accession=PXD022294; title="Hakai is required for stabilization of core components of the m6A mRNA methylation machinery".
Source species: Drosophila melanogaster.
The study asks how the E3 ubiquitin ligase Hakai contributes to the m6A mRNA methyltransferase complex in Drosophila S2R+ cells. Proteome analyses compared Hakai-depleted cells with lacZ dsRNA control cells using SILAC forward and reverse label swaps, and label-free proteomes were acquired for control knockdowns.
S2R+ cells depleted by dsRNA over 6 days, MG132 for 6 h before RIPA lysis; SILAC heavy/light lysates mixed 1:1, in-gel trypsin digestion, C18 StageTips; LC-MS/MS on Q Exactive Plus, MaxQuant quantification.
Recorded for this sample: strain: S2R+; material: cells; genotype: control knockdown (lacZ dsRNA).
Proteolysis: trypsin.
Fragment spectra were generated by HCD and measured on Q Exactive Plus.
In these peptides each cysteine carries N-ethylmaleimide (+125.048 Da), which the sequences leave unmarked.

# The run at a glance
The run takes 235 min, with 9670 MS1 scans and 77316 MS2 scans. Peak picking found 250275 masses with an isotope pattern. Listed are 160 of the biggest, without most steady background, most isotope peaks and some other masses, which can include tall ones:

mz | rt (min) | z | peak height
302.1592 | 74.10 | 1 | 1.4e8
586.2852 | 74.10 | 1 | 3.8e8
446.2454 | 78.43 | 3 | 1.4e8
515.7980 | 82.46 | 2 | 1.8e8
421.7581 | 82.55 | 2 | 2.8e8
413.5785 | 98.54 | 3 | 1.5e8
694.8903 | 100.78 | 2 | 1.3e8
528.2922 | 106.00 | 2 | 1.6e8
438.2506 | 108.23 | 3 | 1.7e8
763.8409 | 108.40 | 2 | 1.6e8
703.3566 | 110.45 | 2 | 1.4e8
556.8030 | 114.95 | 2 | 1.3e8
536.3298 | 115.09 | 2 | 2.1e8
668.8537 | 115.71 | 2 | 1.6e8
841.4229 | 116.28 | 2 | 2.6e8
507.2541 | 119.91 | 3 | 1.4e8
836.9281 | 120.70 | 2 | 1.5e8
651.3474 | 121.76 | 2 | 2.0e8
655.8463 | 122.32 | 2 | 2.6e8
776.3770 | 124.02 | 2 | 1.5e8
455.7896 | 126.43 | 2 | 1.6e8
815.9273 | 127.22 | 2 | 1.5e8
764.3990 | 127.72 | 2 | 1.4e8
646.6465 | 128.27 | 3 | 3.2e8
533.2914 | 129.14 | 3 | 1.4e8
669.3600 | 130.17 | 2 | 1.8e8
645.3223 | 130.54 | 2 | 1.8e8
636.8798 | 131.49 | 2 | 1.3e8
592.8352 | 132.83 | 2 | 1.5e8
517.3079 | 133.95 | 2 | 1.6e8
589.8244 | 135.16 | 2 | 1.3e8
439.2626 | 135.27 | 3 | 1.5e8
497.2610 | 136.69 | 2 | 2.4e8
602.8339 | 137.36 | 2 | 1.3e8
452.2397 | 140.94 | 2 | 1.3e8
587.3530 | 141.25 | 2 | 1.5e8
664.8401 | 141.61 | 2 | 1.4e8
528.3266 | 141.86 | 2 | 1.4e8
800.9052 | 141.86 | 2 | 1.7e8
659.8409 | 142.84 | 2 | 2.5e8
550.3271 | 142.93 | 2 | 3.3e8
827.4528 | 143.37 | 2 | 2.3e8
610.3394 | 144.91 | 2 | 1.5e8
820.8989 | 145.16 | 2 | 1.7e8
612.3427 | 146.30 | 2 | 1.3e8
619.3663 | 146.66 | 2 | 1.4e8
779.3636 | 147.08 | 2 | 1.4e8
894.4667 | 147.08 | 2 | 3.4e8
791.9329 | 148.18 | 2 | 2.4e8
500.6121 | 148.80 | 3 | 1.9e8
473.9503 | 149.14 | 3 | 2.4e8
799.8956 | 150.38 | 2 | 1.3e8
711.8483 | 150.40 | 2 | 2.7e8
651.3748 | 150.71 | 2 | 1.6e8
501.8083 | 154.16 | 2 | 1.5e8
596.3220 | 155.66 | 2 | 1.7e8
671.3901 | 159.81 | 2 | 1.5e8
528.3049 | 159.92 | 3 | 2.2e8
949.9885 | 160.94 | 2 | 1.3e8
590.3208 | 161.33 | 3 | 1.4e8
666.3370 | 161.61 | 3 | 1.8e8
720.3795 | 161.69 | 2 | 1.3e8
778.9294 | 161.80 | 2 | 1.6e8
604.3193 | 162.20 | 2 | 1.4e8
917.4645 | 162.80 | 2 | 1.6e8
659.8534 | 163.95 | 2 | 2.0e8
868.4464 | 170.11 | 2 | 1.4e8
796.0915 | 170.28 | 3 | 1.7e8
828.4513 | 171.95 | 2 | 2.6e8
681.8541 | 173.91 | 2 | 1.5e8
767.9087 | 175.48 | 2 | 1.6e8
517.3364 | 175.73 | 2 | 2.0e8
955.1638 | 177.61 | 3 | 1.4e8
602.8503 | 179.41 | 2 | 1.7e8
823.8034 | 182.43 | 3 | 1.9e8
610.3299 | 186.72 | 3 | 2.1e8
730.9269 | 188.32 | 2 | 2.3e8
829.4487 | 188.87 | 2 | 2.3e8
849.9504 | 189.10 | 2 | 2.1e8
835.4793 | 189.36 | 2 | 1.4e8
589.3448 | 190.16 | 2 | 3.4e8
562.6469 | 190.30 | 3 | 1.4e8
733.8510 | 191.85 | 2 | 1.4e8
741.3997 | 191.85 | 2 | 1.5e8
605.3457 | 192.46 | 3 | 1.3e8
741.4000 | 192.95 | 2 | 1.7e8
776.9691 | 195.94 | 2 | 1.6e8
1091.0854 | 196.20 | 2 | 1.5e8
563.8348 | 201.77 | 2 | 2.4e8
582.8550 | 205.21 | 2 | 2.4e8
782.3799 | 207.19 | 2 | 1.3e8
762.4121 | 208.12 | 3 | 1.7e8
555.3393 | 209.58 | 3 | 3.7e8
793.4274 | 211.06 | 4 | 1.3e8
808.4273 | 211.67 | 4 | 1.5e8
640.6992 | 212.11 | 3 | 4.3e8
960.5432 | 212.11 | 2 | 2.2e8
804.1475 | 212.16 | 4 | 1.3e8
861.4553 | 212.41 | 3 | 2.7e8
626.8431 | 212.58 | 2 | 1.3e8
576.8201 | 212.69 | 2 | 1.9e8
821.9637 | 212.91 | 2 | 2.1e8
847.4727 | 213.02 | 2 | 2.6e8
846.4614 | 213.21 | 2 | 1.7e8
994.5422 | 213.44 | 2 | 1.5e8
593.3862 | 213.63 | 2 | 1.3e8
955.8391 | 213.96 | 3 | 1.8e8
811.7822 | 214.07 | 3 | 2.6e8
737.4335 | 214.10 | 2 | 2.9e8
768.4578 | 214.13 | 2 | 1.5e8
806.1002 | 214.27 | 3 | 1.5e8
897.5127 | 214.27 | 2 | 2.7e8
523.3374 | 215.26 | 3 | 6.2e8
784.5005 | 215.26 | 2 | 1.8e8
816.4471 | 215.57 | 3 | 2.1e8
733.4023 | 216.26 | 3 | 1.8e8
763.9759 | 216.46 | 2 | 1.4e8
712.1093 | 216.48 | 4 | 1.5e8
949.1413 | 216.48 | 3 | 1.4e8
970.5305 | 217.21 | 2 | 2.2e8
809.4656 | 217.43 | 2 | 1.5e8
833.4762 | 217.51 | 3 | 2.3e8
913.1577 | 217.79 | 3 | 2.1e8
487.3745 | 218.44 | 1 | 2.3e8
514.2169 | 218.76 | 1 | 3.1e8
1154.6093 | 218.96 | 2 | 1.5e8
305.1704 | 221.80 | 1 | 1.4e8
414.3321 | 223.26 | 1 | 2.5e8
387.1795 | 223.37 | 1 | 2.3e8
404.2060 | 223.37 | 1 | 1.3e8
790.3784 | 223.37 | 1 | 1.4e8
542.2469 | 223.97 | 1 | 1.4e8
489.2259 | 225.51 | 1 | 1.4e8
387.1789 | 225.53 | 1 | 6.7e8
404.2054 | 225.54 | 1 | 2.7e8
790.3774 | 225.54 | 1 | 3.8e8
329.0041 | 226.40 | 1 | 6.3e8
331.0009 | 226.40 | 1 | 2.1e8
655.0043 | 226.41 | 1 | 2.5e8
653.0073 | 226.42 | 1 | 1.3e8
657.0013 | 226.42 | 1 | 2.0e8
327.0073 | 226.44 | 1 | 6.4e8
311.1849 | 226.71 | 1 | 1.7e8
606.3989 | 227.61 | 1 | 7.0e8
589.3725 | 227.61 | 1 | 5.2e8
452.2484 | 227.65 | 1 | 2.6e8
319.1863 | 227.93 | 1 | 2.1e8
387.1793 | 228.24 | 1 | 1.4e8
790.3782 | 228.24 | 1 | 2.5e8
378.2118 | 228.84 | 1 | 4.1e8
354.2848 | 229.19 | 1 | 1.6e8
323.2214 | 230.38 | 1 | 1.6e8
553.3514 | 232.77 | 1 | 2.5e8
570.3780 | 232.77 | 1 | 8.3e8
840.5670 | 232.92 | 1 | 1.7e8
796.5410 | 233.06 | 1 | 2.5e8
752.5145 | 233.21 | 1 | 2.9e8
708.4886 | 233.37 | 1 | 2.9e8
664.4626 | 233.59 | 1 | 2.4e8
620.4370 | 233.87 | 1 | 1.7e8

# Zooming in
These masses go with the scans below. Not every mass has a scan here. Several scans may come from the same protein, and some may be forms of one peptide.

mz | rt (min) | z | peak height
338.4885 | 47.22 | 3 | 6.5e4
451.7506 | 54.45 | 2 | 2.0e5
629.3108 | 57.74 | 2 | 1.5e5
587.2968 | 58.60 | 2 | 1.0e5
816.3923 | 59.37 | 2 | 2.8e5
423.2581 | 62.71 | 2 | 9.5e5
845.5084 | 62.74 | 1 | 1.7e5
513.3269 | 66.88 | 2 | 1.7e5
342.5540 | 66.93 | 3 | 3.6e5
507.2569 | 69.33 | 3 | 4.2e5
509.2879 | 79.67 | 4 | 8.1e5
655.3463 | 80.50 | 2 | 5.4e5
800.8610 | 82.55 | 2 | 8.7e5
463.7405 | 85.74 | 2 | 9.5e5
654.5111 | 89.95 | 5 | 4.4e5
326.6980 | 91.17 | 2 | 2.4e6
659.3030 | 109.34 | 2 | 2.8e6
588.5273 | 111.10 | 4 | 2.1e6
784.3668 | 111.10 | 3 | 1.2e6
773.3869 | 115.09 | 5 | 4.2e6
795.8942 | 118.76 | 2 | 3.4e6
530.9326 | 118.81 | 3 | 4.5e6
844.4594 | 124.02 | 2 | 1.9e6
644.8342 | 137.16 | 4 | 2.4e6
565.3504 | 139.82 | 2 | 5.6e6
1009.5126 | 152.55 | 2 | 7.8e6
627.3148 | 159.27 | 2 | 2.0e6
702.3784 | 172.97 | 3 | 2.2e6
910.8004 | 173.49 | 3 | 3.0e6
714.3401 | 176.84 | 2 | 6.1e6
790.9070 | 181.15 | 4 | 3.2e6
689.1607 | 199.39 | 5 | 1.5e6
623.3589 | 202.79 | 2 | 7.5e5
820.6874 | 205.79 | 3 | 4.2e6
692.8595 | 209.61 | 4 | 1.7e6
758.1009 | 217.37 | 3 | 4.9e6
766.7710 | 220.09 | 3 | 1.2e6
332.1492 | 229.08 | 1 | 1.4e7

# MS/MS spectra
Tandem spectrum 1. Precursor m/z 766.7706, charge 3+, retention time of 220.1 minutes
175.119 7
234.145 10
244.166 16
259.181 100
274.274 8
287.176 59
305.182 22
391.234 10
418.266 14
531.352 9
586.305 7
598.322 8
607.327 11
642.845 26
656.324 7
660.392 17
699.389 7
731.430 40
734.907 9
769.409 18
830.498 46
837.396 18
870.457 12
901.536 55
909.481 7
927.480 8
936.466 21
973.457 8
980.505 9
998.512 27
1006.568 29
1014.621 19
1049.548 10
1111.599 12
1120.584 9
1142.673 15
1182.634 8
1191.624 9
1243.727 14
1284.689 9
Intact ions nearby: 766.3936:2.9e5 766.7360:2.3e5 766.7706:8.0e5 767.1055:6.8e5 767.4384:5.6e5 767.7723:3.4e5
Interpretation: (+26)-LFPDKDSLLTGALAVAELIASK
ID confidence: 75%
Could also be: nothing close
Assignments: y2 234.15 | a2 259.18 | b2 287.18 | y3 305.18 | y4 418.27 | y5 531.35 | b11-H2O^2 598.32 | b11^2 607.33 | b12^2 642.85 | internal-PDKDSL 656.32 | y6 660.39 | b13^2 699.39 | y7 731.43 | b14^2 734.91 | y8 830.50 | y9 901.54 | y20^2 1006.57 | y10 1014.62 | y12 1142.67 | y13 1243.73 | b12 1284.69

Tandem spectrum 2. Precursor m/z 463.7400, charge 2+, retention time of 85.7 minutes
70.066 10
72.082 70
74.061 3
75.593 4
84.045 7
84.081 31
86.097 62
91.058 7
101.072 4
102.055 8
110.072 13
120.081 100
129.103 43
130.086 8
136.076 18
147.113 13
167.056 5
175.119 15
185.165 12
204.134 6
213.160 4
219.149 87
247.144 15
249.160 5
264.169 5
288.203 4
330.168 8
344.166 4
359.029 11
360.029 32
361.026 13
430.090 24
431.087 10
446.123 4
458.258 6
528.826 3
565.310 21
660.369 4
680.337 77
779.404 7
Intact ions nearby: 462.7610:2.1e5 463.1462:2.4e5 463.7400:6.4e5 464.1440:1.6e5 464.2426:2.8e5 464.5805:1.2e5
Interpretation: FVDGGYIR
ID confidence: 99%
Could also be: nothing close
Assignments: immonium V 72.08 | immonium L/I 86.10 | immonium F 120.08 | immonium Y 136.08 | y1 175.12 | a2 219.15 | b2 247.14 | y2 288.20 | y5 565.31 | y6 680.34 | y7 779.40

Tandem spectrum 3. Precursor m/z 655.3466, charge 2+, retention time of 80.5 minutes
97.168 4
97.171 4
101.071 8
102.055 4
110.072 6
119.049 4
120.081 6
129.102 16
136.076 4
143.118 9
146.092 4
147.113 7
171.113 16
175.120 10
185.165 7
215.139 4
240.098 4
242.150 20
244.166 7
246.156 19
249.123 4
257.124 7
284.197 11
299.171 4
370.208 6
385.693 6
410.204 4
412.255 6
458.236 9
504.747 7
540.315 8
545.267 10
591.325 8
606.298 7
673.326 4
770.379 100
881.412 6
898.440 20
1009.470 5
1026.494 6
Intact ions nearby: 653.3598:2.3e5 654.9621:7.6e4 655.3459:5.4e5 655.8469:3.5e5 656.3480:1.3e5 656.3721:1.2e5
Interpretation: GLLQQPQSPDAR
ID confidence: 99%
Could also be: nothing close
Assignments: immonium Q 101.07 | a2 143.12 | b2 171.11 | y1 175.12 | internal-LQ 242.15 | y2 246.16 | internal-QQ 257.12 | b3 284.20 | internal-LQQ 370.21 | y7^2 385.69 | internal-PQSP 410.20 | b4 412.26 | y4 458.24 | y9-H2O^2 504.75 | b5 540.32 | y5 545.27 | y6 673.33 | y7 770.38 | y8-NH3 881.41 | y8 898.44 | y9-NH3 1009.47 | y9 1026.49

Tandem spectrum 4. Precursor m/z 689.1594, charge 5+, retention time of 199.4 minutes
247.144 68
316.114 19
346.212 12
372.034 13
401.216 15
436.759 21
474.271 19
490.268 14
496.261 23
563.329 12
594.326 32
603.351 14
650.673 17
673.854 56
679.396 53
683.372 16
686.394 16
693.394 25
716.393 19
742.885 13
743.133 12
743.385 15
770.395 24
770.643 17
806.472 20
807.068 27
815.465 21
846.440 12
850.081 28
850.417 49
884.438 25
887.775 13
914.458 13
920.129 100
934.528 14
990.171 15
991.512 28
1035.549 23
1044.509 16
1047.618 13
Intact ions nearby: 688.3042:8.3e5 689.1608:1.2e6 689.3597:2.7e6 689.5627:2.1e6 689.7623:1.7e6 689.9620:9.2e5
Interpretation: VFVQPLPIESSLNTNRLEHFEPGWHLPER
ID confidence: 90%
Could also be: nothing close
Assignments: b2 247.14 | b3 346.21 | y3 401.22 | b4 474.27 | y8^2 496.26 | y20^3 807.07 | y21^3 850.08 | y21^3 M+1 850.42 | y22^3 887.78 | y23^3 920.13 | y25^3 990.17 | y8 991.51
Likely interfering peptide: QSLLQLVGYINK, 2+, precursor 688.40. Ions: y5 594.33 | y6 693.39 | y7 806.47 | y9 1047.62

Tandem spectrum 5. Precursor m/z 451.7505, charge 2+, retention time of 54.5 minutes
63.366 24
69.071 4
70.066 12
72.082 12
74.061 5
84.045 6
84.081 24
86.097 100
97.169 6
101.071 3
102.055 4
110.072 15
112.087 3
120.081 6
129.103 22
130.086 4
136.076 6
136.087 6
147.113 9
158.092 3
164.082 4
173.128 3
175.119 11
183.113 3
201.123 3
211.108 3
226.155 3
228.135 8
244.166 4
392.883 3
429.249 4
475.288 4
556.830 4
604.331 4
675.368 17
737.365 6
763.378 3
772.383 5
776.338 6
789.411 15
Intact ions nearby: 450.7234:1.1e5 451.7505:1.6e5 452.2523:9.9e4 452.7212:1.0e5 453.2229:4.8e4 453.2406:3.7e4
Interpretation: INAENLTK
ID confidence: 99%
Could also be: nothing close
Assignments: immonium T 74.06 | immonium E-H2O 84.05 | immonium K-NH3 84.08 | immonium L/I 86.10 | immonium E 102.06 | y1-H2O 129.10 | y1-NH3 130.09 | y1 147.11 | b2-NH3 211.11 | b2 228.14 | y4 475.29 | y5 604.33 | y6 675.37 | y7-NH3 772.38 | y7 789.41

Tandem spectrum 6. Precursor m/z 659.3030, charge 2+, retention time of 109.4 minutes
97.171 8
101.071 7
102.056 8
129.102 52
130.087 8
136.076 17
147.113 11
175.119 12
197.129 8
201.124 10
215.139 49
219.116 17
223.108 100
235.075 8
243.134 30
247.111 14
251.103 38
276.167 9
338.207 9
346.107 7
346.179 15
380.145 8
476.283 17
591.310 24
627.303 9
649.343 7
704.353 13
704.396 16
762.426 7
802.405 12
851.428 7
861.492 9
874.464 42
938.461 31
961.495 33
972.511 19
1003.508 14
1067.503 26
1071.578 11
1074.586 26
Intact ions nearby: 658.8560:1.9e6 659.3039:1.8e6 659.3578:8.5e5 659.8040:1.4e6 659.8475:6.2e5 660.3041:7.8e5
Interpretation: SYESM(ox)LDSITR
ID confidence: 99%
Could also be: nothing close
Assignments: immonium E 102.06 | immonium Y 136.08 | y1 175.12 | a2 223.11 | b2 251.10 | y2 276.17 | b3 380.15 | y4 476.28 | y5 591.31 | precursor-CH4SO^2 627.30 | y6 704.40 | y7 851.43 | y8 938.46 | y9-CH4SO 1003.51 | y9 1067.50
Likely interfering peptide: EILSGLTQEAQK, 2+, precursor 658.86. Ions: y1 147.11 | b2 243.13 | y6 704.35 | y8 874.46 | y9 961.50 | y10 1074.59

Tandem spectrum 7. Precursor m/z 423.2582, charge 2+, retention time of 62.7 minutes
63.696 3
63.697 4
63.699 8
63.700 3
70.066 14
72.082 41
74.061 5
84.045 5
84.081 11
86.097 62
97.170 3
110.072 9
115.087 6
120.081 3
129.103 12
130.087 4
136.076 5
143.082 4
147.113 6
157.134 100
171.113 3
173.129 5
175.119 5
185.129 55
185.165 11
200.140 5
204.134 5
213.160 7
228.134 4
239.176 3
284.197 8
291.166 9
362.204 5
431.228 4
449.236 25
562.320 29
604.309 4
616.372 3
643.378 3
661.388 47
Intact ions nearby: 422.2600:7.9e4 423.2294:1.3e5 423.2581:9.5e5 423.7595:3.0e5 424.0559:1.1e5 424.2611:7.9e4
Interpretation: AIVLSASGK
ID confidence: 99%
Could also be: nothing close
Assignments: immonium V 72.08 | immonium K-NH3 84.08 | immonium L/I 86.10 | y1-H2O 129.10 | y1-NH3 130.09 | y1 147.11 | a2 157.13 | b2 185.13 | internal-IV-CO 185.17 | y2 204.13 | internal-IV 213.16 | b3 284.20 | y3 291.17 | y4 362.20 | y5-H2O 431.23 | y5 449.24 | y6 562.32 | y7-H2O 643.38 | y7 661.39

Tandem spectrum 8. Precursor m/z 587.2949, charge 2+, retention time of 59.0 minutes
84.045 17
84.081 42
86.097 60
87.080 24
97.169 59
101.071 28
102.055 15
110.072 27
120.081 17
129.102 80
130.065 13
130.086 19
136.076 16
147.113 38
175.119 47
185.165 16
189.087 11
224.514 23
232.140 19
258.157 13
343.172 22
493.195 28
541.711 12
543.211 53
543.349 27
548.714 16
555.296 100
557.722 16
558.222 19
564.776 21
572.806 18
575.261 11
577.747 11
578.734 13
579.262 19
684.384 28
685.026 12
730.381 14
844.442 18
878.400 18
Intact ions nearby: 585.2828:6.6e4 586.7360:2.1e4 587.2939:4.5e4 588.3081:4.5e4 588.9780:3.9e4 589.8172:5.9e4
Interpretation: unassigned

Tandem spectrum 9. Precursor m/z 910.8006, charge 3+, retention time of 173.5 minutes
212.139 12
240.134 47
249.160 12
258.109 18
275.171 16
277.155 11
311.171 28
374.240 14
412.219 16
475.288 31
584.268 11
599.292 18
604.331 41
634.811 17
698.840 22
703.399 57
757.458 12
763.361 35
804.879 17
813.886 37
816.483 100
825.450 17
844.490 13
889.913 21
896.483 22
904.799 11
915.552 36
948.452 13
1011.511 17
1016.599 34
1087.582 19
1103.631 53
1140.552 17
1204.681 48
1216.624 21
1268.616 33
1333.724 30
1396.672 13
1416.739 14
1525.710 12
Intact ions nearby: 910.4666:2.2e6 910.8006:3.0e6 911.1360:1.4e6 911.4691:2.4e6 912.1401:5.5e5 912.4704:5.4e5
Interpretation: unknown

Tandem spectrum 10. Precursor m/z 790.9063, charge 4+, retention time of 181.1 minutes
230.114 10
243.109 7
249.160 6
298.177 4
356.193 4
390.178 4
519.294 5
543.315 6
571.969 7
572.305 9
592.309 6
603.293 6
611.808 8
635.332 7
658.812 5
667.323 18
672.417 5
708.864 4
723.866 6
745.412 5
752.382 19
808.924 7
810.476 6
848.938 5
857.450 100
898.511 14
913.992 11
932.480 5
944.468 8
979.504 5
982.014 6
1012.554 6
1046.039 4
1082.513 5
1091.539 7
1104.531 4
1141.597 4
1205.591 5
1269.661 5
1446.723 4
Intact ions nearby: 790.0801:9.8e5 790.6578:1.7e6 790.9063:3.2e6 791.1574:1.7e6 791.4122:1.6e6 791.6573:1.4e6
Interpretation: TQQEKDTLFNQLPLSFGAENPEGVVNKR picked at isotope +1
ID confidence: 99%
Could also be: nothing close
Assignments: b2 230.11 | internal-NQ 243.11 | internal-PLS 298.18 | internal-NQL 356.19 | internal-FNQ 390.18 | y16^3 571.97 | y16^3 M+1 572.31 | b10^2 603.29 | y12^2 635.33 | b11-NH3^2 658.81 | b11^2 667.32 | y6 672.42 | y13^2 708.86 | b12^2 723.87 | y14^2 752.38 | y15^2 808.92 | y16-NH3^2 848.94 | y16^2 857.45 | y8 898.51 | y17^2 913.99 | b8 944.47 | y9 1012.55 | b9 1091.54 | y10 1141.60 | b10 1205.59 | y12 1269.66 | b12 1446.72

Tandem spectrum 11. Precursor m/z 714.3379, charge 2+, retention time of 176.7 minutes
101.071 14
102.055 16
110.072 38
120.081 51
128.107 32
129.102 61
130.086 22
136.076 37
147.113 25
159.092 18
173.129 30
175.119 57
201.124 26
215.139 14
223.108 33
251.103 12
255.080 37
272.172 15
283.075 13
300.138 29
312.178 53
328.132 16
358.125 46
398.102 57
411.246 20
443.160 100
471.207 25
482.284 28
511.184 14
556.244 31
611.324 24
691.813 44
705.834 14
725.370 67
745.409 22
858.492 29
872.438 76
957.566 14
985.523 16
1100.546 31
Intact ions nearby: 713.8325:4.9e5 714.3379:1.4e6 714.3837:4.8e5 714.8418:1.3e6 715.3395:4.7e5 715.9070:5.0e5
Interpretation: CVDLFNEAVHR
ID confidence: 99%
Could also be: nothing close
Assignments: immonium E 102.06 | immonium H 110.07 | immonium F 120.08 | y1 175.12 | a2 300.14 | y2 312.18 | b2 328.13 | y3 411.25 | b3 443.16 | y4 482.28 | b4 556.24 | y5 611.32 | precursor-NH3^2 705.83 | y6 725.37 | y7 872.44 | y8 985.52 | y9 1100.55

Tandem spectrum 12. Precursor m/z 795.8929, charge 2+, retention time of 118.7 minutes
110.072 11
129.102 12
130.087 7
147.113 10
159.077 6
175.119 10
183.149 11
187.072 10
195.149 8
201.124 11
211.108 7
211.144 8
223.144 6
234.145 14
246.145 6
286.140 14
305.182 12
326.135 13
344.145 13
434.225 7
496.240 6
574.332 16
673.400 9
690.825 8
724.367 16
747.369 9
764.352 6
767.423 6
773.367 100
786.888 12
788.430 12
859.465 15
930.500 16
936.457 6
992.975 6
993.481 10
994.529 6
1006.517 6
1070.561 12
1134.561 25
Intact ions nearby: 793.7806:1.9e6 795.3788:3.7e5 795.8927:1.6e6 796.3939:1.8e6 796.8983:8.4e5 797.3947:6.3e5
Interpretation: EVDIGM(ox)AADVGTLQR
ID confidence: 99%
Could also be: nothing close
Assignments: y1 175.12 | a2 201.12 | b2-H2O 211.11 | internal-DIG 286.14 | b3-H2O 326.14 | b3 344.15 | b5-H2O 496.24 | y5 574.33 | y6 673.40 | precursor-H2O^2 786.89 | y7 788.43 | y8 859.47 | y9 930.50 | y11-CH4SO 1070.56 | y11 1134.56

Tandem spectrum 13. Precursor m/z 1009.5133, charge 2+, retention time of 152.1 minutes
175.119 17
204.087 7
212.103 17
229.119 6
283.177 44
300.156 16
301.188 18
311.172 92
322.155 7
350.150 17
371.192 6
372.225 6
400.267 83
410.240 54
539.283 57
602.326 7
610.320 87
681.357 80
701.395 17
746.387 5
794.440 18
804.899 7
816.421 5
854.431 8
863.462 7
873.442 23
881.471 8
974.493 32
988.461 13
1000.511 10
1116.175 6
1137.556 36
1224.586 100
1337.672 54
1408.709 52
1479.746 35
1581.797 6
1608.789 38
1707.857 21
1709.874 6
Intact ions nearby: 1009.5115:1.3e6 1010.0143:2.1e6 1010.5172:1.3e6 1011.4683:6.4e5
Interpretation: unidentified

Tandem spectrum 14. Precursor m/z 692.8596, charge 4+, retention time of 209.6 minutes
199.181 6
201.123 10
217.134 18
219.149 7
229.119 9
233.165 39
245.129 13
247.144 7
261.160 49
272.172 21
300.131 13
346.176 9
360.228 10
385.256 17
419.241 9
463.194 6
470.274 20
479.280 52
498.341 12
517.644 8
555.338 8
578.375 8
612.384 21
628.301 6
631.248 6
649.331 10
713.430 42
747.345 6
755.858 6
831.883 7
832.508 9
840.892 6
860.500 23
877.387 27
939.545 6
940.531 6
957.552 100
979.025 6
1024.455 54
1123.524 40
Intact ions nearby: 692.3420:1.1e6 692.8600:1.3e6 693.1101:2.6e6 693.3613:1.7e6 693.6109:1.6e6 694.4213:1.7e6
Interpretation: none found

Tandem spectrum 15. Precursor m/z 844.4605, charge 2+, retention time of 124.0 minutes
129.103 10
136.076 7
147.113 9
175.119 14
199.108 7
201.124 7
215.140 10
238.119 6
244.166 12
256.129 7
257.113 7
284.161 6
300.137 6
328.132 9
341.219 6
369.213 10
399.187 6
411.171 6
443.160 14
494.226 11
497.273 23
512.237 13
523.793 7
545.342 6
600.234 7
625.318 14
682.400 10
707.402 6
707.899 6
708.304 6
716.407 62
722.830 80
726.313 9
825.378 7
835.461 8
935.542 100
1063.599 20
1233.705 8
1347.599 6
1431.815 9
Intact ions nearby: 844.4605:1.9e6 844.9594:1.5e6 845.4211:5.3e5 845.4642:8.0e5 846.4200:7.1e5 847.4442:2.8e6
Interpretation: unidentified

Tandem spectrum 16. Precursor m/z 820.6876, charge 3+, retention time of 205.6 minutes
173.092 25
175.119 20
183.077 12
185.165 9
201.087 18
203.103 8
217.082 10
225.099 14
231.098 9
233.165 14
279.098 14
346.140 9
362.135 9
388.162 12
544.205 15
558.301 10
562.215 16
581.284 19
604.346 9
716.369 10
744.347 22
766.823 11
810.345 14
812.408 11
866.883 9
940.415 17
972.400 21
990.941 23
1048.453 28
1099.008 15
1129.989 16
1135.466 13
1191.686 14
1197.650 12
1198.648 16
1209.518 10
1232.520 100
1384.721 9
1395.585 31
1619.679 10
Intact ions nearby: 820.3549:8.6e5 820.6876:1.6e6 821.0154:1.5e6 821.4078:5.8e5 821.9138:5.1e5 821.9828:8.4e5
Interpretation: no confident match

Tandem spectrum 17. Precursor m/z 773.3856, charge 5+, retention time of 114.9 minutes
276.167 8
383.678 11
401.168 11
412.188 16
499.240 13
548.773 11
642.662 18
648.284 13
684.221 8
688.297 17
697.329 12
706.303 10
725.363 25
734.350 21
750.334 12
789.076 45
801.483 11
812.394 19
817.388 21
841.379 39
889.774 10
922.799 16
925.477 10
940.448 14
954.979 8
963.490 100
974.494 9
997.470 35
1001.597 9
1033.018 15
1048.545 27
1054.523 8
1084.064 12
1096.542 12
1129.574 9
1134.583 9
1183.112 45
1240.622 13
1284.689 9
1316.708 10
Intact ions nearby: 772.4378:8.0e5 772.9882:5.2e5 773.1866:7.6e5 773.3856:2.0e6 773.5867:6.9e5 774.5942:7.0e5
Interpretation: no confident match

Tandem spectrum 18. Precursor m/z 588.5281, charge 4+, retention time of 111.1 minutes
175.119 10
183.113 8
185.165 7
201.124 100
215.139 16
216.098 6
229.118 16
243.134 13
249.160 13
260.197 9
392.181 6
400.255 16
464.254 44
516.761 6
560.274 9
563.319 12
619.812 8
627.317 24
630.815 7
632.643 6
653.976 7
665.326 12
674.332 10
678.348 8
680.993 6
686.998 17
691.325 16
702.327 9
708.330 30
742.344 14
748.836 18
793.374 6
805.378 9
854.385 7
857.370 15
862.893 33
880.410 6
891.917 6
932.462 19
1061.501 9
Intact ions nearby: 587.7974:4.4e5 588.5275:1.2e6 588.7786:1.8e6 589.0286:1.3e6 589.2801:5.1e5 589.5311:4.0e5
Interpretation: DLYLNHRPHNSFDDYGM(ox)LK
ID confidence: 99%
Could also be: nothing close
Assignments: a2 201.12 | b2 229.12 | y2 260.20 | b3 392.18 | y4-CH4SO 400.26 | y4 464.25 | y5-CH4SO 563.32 | y5 627.32 | b10^2 630.82 | y16^3 653.98 | b11-H2O^2 665.33 | b11^2 674.33 | y6-CH4SO 678.35 | y17^3 708.33 | y6 742.34 | y7-CH4SO 793.37 | b13^2 805.38 | b14-NH3^2 854.39 | y7 857.37 | b14^2 862.89

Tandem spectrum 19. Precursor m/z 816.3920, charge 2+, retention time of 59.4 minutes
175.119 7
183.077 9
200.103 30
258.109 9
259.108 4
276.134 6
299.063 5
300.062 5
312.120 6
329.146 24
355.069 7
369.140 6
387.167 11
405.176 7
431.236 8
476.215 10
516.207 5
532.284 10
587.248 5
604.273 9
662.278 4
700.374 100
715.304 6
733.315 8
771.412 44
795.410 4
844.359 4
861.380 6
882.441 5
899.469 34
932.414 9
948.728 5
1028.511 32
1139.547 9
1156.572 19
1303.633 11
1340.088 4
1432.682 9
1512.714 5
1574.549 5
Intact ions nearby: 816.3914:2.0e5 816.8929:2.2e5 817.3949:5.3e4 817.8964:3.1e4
Interpretation: AQEFQEQAPATQQR
ID confidence: 99%
Could also be: nothing close
Assignments: y1 175.12 | b2-NH3 183.08 | b2 200.10 | internal-QE 258.11 | internal-FQ 276.13 | b3-NH3 312.12 | b3 329.15 | internal-QEF-H2O 387.17 | internal-QEF 405.18 | y3 431.24 | b4 476.22 | y4 532.28 | b5-NH3 587.25 | b5 604.27 | y6 700.37 | b6-H2O 715.30 | b6 733.32 | y7 771.41 | b7 861.38 | y8-NH3 882.44 | y8 899.47 | b8 932.41 | y9 1028.51 | y10-NH3 1139.55 | y10 1156.57 | y11 1303.63 | y12 1432.68

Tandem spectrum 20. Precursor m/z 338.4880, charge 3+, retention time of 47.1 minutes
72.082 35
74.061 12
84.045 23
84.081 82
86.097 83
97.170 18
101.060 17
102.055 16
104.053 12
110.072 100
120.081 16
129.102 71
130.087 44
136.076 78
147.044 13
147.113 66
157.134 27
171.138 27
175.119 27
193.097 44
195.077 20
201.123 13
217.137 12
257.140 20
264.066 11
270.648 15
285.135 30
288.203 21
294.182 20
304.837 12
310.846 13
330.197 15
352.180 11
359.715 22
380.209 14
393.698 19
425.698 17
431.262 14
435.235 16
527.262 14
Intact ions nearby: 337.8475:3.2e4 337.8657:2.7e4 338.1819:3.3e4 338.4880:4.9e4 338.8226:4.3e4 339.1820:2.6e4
Interpretation: YM(ox)YHDLR
ID confidence: 80%
Could also be: nothing close
Assignments: immonium L/I 86.10 | immonium M 104.05 | immonium H 110.07 | immonium Y 136.08 | y1 175.12 | y4^2 270.65 | y2 288.20 | y5^2 352.18 | y6-CH4SO^2 393.70 | y6^2 425.70

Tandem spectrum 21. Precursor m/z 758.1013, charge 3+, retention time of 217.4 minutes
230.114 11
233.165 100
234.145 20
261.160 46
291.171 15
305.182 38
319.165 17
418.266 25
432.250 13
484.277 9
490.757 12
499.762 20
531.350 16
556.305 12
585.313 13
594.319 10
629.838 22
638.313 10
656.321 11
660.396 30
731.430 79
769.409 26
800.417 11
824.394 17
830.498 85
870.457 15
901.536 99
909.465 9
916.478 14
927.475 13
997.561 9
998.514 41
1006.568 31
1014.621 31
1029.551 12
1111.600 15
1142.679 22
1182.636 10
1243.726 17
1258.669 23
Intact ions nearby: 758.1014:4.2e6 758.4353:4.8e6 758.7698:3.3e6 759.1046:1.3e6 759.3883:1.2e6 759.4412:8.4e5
Interpretation: LFPDKDSLLTGALAVAELIASK
ID confidence: 99%
Could also be: nothing close
Assignments: internal-TGA 230.11 | a2 233.17 | y2 234.15 | b2 261.16 | y3 305.18 | y4 418.27 | y5 531.35 | b11-H2O^2 585.31 | b11^2 594.32 | b12^2 629.84 | internal-PDKDSL 656.32 | y6 660.40 | y7 731.43 | y8 830.50 | y9 901.54 | b8 916.48 | y20-H2O^2 997.56 | y20^2 1006.57 | y10 1014.62 | y12 1142.68 | y13 1243.73 | b12 1258.67

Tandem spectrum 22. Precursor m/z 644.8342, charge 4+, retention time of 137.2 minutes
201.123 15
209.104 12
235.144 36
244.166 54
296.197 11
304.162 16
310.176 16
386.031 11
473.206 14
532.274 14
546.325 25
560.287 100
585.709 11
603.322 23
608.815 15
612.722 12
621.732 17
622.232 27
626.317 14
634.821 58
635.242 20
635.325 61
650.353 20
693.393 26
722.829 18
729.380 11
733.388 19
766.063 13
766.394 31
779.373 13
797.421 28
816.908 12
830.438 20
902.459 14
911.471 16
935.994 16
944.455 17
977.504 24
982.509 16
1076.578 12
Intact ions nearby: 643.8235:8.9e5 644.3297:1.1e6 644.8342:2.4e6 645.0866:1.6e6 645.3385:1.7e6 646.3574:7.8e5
Interpretation: VYQDSISSLEHCPKPVITAVHK
ID confidence: 60%
Could also be: nothing close
Assignments: a2 235.14 | y19^3 729.38 | y16^2 935.99

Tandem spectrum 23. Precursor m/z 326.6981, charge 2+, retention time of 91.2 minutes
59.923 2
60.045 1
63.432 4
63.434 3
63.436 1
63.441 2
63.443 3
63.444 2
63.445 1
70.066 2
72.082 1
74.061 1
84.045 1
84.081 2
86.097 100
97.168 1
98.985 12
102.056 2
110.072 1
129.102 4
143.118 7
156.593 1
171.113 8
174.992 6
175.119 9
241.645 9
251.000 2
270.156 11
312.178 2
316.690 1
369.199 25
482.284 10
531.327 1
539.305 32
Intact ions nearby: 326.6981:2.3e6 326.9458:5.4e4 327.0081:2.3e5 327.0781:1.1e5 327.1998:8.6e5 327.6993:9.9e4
Interpretation: unidentified

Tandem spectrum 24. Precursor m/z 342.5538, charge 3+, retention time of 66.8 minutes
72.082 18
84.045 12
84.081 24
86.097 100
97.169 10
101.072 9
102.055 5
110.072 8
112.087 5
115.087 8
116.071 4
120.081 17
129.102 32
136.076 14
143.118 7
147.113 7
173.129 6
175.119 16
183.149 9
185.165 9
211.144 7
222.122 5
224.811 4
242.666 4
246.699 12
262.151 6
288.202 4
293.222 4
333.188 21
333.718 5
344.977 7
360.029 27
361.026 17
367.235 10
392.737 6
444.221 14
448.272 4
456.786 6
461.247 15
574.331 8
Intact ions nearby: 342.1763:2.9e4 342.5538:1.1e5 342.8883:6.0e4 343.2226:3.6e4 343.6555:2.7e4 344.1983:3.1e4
Interpretation: LKPLLQASR
ID confidence: 99%
Could also be: nothing close
Assignments: immonium Q-NH3 84.05 | immonium K-NH3 84.08 | immonium L/I 86.10 | immonium Q 101.07 | immonium R-NH3 112.09 | y1 175.12 | y4-H2O^2 222.12 | y2 262.15 | y3 333.19 | y7^2 392.74 | y4-NH3 444.22 | y8-NH3^2 448.27 | y8^2 456.79 | y4 461.25 | y5 574.33

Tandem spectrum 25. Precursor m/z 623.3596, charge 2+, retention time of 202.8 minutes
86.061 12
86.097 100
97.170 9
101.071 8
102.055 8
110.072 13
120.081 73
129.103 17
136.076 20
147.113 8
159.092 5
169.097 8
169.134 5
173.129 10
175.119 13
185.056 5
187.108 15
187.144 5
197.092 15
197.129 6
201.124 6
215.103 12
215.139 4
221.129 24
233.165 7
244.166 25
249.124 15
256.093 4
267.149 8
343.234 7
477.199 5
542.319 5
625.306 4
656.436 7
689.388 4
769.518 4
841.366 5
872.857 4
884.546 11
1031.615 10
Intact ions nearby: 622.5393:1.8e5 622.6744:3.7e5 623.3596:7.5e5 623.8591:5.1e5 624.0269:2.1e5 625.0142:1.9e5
Interpretation: not identified

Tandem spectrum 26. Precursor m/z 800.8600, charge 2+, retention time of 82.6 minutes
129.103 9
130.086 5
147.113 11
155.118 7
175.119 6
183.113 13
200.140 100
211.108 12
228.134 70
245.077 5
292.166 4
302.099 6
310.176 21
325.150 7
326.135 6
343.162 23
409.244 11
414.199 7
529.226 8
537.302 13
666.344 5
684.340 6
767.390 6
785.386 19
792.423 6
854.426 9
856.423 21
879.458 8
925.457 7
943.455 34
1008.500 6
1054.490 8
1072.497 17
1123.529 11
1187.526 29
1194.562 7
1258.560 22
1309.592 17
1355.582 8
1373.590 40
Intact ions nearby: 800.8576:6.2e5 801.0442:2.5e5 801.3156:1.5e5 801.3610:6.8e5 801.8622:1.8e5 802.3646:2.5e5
Interpretation: unassigned

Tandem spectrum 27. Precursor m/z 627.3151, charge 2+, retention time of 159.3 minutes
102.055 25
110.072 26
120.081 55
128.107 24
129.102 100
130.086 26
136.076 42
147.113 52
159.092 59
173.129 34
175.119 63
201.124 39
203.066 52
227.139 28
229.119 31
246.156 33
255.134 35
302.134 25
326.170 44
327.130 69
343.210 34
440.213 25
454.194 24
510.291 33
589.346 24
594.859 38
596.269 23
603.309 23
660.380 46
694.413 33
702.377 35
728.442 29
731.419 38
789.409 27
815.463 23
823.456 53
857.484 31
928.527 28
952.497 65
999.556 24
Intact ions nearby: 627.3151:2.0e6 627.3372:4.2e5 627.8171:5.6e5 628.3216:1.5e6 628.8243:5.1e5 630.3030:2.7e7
Interpretation: SDVEEALSYLK
ID confidence: 99%
Could also be: nothing close
Assignments: immonium E 102.06 | y1-H2O 129.10 | y1-NH3 130.09 | immonium Y 136.08 | y1 147.11 | b2 203.07 | b3 302.13 | y4 510.29 | y6 694.41 | y7 823.46 | y8 952.50

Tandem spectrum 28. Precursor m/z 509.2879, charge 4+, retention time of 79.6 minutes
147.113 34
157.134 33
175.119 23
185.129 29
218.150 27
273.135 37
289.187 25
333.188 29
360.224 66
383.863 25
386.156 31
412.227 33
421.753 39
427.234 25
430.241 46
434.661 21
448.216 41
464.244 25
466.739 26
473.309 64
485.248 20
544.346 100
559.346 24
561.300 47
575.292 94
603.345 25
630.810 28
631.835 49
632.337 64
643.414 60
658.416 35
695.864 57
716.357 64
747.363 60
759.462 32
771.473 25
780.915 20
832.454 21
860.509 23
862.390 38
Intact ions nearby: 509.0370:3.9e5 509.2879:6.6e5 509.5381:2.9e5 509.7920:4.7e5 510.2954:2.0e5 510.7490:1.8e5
Interpretation: RAQEEAKHQALQVAIAAAK picked at isotope +1
ID confidence: 99%
Could also be: nothing close
Assignments: y1 147.11 | internal-AL-CO 157.13 | internal-AL 185.13 | y2 218.15 | y3 289.19 | y4 360.22 | b10^3 383.86 | b12^3 464.24 | b8-H2O^2 466.74 | y5 473.31 | b4 485.25 | y6 544.35 | b10^2 575.29 | b11^2 631.84 | b11^2 M+1 632.34 | y7 643.41 | b12^2 695.86 | y8 771.47 | b14^2 780.92

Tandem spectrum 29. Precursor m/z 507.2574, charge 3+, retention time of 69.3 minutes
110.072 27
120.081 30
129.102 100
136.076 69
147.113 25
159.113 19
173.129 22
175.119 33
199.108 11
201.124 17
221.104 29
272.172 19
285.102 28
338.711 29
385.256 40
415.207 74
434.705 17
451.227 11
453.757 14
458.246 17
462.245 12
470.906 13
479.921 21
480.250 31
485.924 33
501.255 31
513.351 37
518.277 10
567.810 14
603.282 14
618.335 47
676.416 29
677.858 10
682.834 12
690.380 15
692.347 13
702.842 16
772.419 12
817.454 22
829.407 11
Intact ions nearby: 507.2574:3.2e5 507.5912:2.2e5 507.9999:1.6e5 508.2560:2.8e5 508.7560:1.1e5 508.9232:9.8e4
Interpretation: M(ox)HTVETEYKLPR
ID confidence: 99%
Could also be: nothing close
Assignments: immonium H 110.07 | immonium Y 136.08 | internal-TV-CO 173.13 | y1 175.12 | internal-TV 201.12 | b2-CH4SO 221.10 | y2 272.17 | b2 285.10 | y5^2 338.71 | y3 385.26 | y7^2 453.76 | y11^3 458.25 | precursor-CH4SO^3 485.92 | precursor-H2O^3 501.26 | y4 513.35 | y8^2 518.28 | y9^2 567.81 | y10^2 618.34 | y5 676.42 | y11-H2O^2 677.86

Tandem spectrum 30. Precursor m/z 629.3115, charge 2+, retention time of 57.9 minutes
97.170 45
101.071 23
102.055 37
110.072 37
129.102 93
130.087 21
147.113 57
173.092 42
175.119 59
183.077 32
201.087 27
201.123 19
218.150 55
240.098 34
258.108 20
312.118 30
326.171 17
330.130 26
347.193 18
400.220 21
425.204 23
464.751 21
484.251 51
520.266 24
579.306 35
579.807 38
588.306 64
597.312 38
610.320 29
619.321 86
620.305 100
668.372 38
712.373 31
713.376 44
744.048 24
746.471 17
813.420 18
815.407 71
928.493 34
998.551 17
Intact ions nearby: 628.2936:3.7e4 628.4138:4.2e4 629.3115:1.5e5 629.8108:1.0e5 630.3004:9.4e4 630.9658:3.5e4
Interpretation: EAELM(ox)AIHEAK
ID confidence: 99%
Could also be: nothing close
Assignments: a1 102.06 | immonium H 110.07 | y1-H2O 129.10 | y1-NH3 130.09 | y1 147.11 | a2 173.09 | b2-H2O 183.08 | b2 201.09 | y2-NH3 201.12 | y2 218.15 | b3-H2O 312.12 | b3 330.13 | y3 347.19 | b4-H2O 425.20 | y8^2 464.75 | y4 484.25 | y9-H2O^2 520.27 | precursor-CH4SO^2 597.31 | precursor-H2O^2 620.31 | y6 668.37 | y7 815.41 | y8 928.49

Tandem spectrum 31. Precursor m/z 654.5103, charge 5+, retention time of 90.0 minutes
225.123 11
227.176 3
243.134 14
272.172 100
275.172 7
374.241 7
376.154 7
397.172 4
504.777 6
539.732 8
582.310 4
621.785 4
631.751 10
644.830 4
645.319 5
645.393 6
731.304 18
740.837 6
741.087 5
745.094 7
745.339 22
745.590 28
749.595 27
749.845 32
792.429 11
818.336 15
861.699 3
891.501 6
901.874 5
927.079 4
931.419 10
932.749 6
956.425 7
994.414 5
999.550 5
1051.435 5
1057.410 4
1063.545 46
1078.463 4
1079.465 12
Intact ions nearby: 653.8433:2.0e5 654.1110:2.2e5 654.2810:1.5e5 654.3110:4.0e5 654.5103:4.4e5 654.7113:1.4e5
Interpretation: no peptide assigned

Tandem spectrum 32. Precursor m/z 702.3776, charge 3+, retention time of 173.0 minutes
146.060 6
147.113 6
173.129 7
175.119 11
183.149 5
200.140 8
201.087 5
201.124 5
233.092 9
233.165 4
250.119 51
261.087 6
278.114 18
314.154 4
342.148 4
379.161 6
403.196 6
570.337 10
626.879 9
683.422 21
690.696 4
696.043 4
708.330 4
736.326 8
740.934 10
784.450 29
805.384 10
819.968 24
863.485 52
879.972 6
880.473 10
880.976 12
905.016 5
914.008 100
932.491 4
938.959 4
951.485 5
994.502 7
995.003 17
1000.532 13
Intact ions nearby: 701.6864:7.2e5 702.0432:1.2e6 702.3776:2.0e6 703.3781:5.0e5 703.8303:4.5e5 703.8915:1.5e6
Interpretation: no confident match

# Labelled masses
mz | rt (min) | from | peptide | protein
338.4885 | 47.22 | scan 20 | YM(ox)YHDLR (uncertain) | xmas, if the peptide is right
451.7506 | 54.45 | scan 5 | INAENLTK | xmas
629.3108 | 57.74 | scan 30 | EAELM(ox)AIHEAK | xmas
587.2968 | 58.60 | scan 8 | not assigned | -
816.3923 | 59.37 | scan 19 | AQEFQEQAPATQQR | xmas
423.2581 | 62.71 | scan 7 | AIVLSASGK | Delta(3,5)-Delta(2,4)-dienoyl-CoA isomerase, mitochondrial (Q9W5W8)
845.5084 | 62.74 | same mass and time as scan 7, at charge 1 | AIVLSASGK | Delta(3,5)-Delta(2,4)-dienoyl-CoA isomerase, mitochondrial (Q9W5W8)
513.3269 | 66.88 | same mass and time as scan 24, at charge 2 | LKPLLQASR | xmas
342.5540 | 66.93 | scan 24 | LKPLLQASR | xmas
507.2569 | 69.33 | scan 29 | M(ox)HTVETEYKLPR | xmas
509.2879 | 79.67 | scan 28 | RAQEEAKHQALQVAIAAAK picked at isotope +1 | xmas
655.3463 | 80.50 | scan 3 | GLLQQPQSPDAR | xmas
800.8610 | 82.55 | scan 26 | not assigned | -
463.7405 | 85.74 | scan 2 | FVDGGYIR | xmas
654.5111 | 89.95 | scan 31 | not assigned | -
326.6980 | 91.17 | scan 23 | not assigned | -
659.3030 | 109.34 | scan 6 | SYESM(ox)LDSITR | xmas
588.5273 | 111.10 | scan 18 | DLYLNHRPHNSFDDYGM(ox)LK | xmas
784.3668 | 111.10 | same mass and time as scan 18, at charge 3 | DLYLNHRPHNSFDDYGM(ox)LK | xmas
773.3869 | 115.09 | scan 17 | not assigned | -
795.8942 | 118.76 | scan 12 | EVDIGM(ox)AADVGTLQR | Delta(3,5)-Delta(2,4)-dienoyl-CoA isomerase, mitochondrial (Q9W5W8)
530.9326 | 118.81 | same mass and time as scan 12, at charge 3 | EVDIGM(ox)AADVGTLQR | Delta(3,5)-Delta(2,4)-dienoyl-CoA isomerase, mitochondrial (Q9W5W8)
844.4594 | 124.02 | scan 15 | not assigned | -
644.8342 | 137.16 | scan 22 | VYQDSISSLEHCPKPVITAVHK (uncertain) | Delta(3,5)-Delta(2,4)-dienoyl-CoA isomerase, mitochondrial (Q9W5W8), if the peptide is right
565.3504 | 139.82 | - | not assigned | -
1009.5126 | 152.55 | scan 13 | not assigned | -
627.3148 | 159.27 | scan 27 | SDVEEALSYLK | Fbp
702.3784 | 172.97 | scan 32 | not assigned | -
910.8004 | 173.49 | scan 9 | not assigned | -
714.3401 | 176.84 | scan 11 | CVDLFNEAVHR | xmas
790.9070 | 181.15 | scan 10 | TQQEKDTLFNQLPLSFGAENPEGVVNKR picked at isotope +1 | xmas
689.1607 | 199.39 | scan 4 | VFVQPLPIESSLNTNRLEHFEPGWHLPER | xmas
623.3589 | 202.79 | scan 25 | not assigned | -
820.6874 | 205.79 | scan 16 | not assigned | -
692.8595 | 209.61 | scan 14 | not assigned | -
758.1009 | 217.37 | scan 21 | LFPDKDSLLTGALAVAELIASK | Delta(3,5)-Delta(2,4)-dienoyl-CoA isomerase, mitochondrial (Q9W5W8)
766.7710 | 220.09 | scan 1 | (+26)-LFPDKDSLLTGALAVAELIASK (uncertain) | Delta(3,5)-Delta(2,4)-dienoyl-CoA isomerase, mitochondrial (Q9W5W8), if the peptide is right
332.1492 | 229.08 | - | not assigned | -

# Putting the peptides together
- Scans 2, 3, 4, 5, 6, 10, 11, 18, 19, 24, 28, 29 and 30: 13 peptides of Protein xmas (xmas, Q9U3V9). These scans cover residues 345-352, 512-523, 549-567, 643-675, 678-688, 783-793, 823-850, 928-947, 994-1002, 1113-1123 and 1144-1172 of its 2079 residues. Scan 20 may belong here too.
- Scans 7, 12 and 21: 3 peptides of Delta(3,5)-Delta(2,4)-dienoyl-CoA isomerase, mitochondrial (Dmel\CG9577, Q9W5W8). These scans cover residues 89-97, 183-197 and 232-253 of its 312 residues. Scans 1 and 22 may belong here too.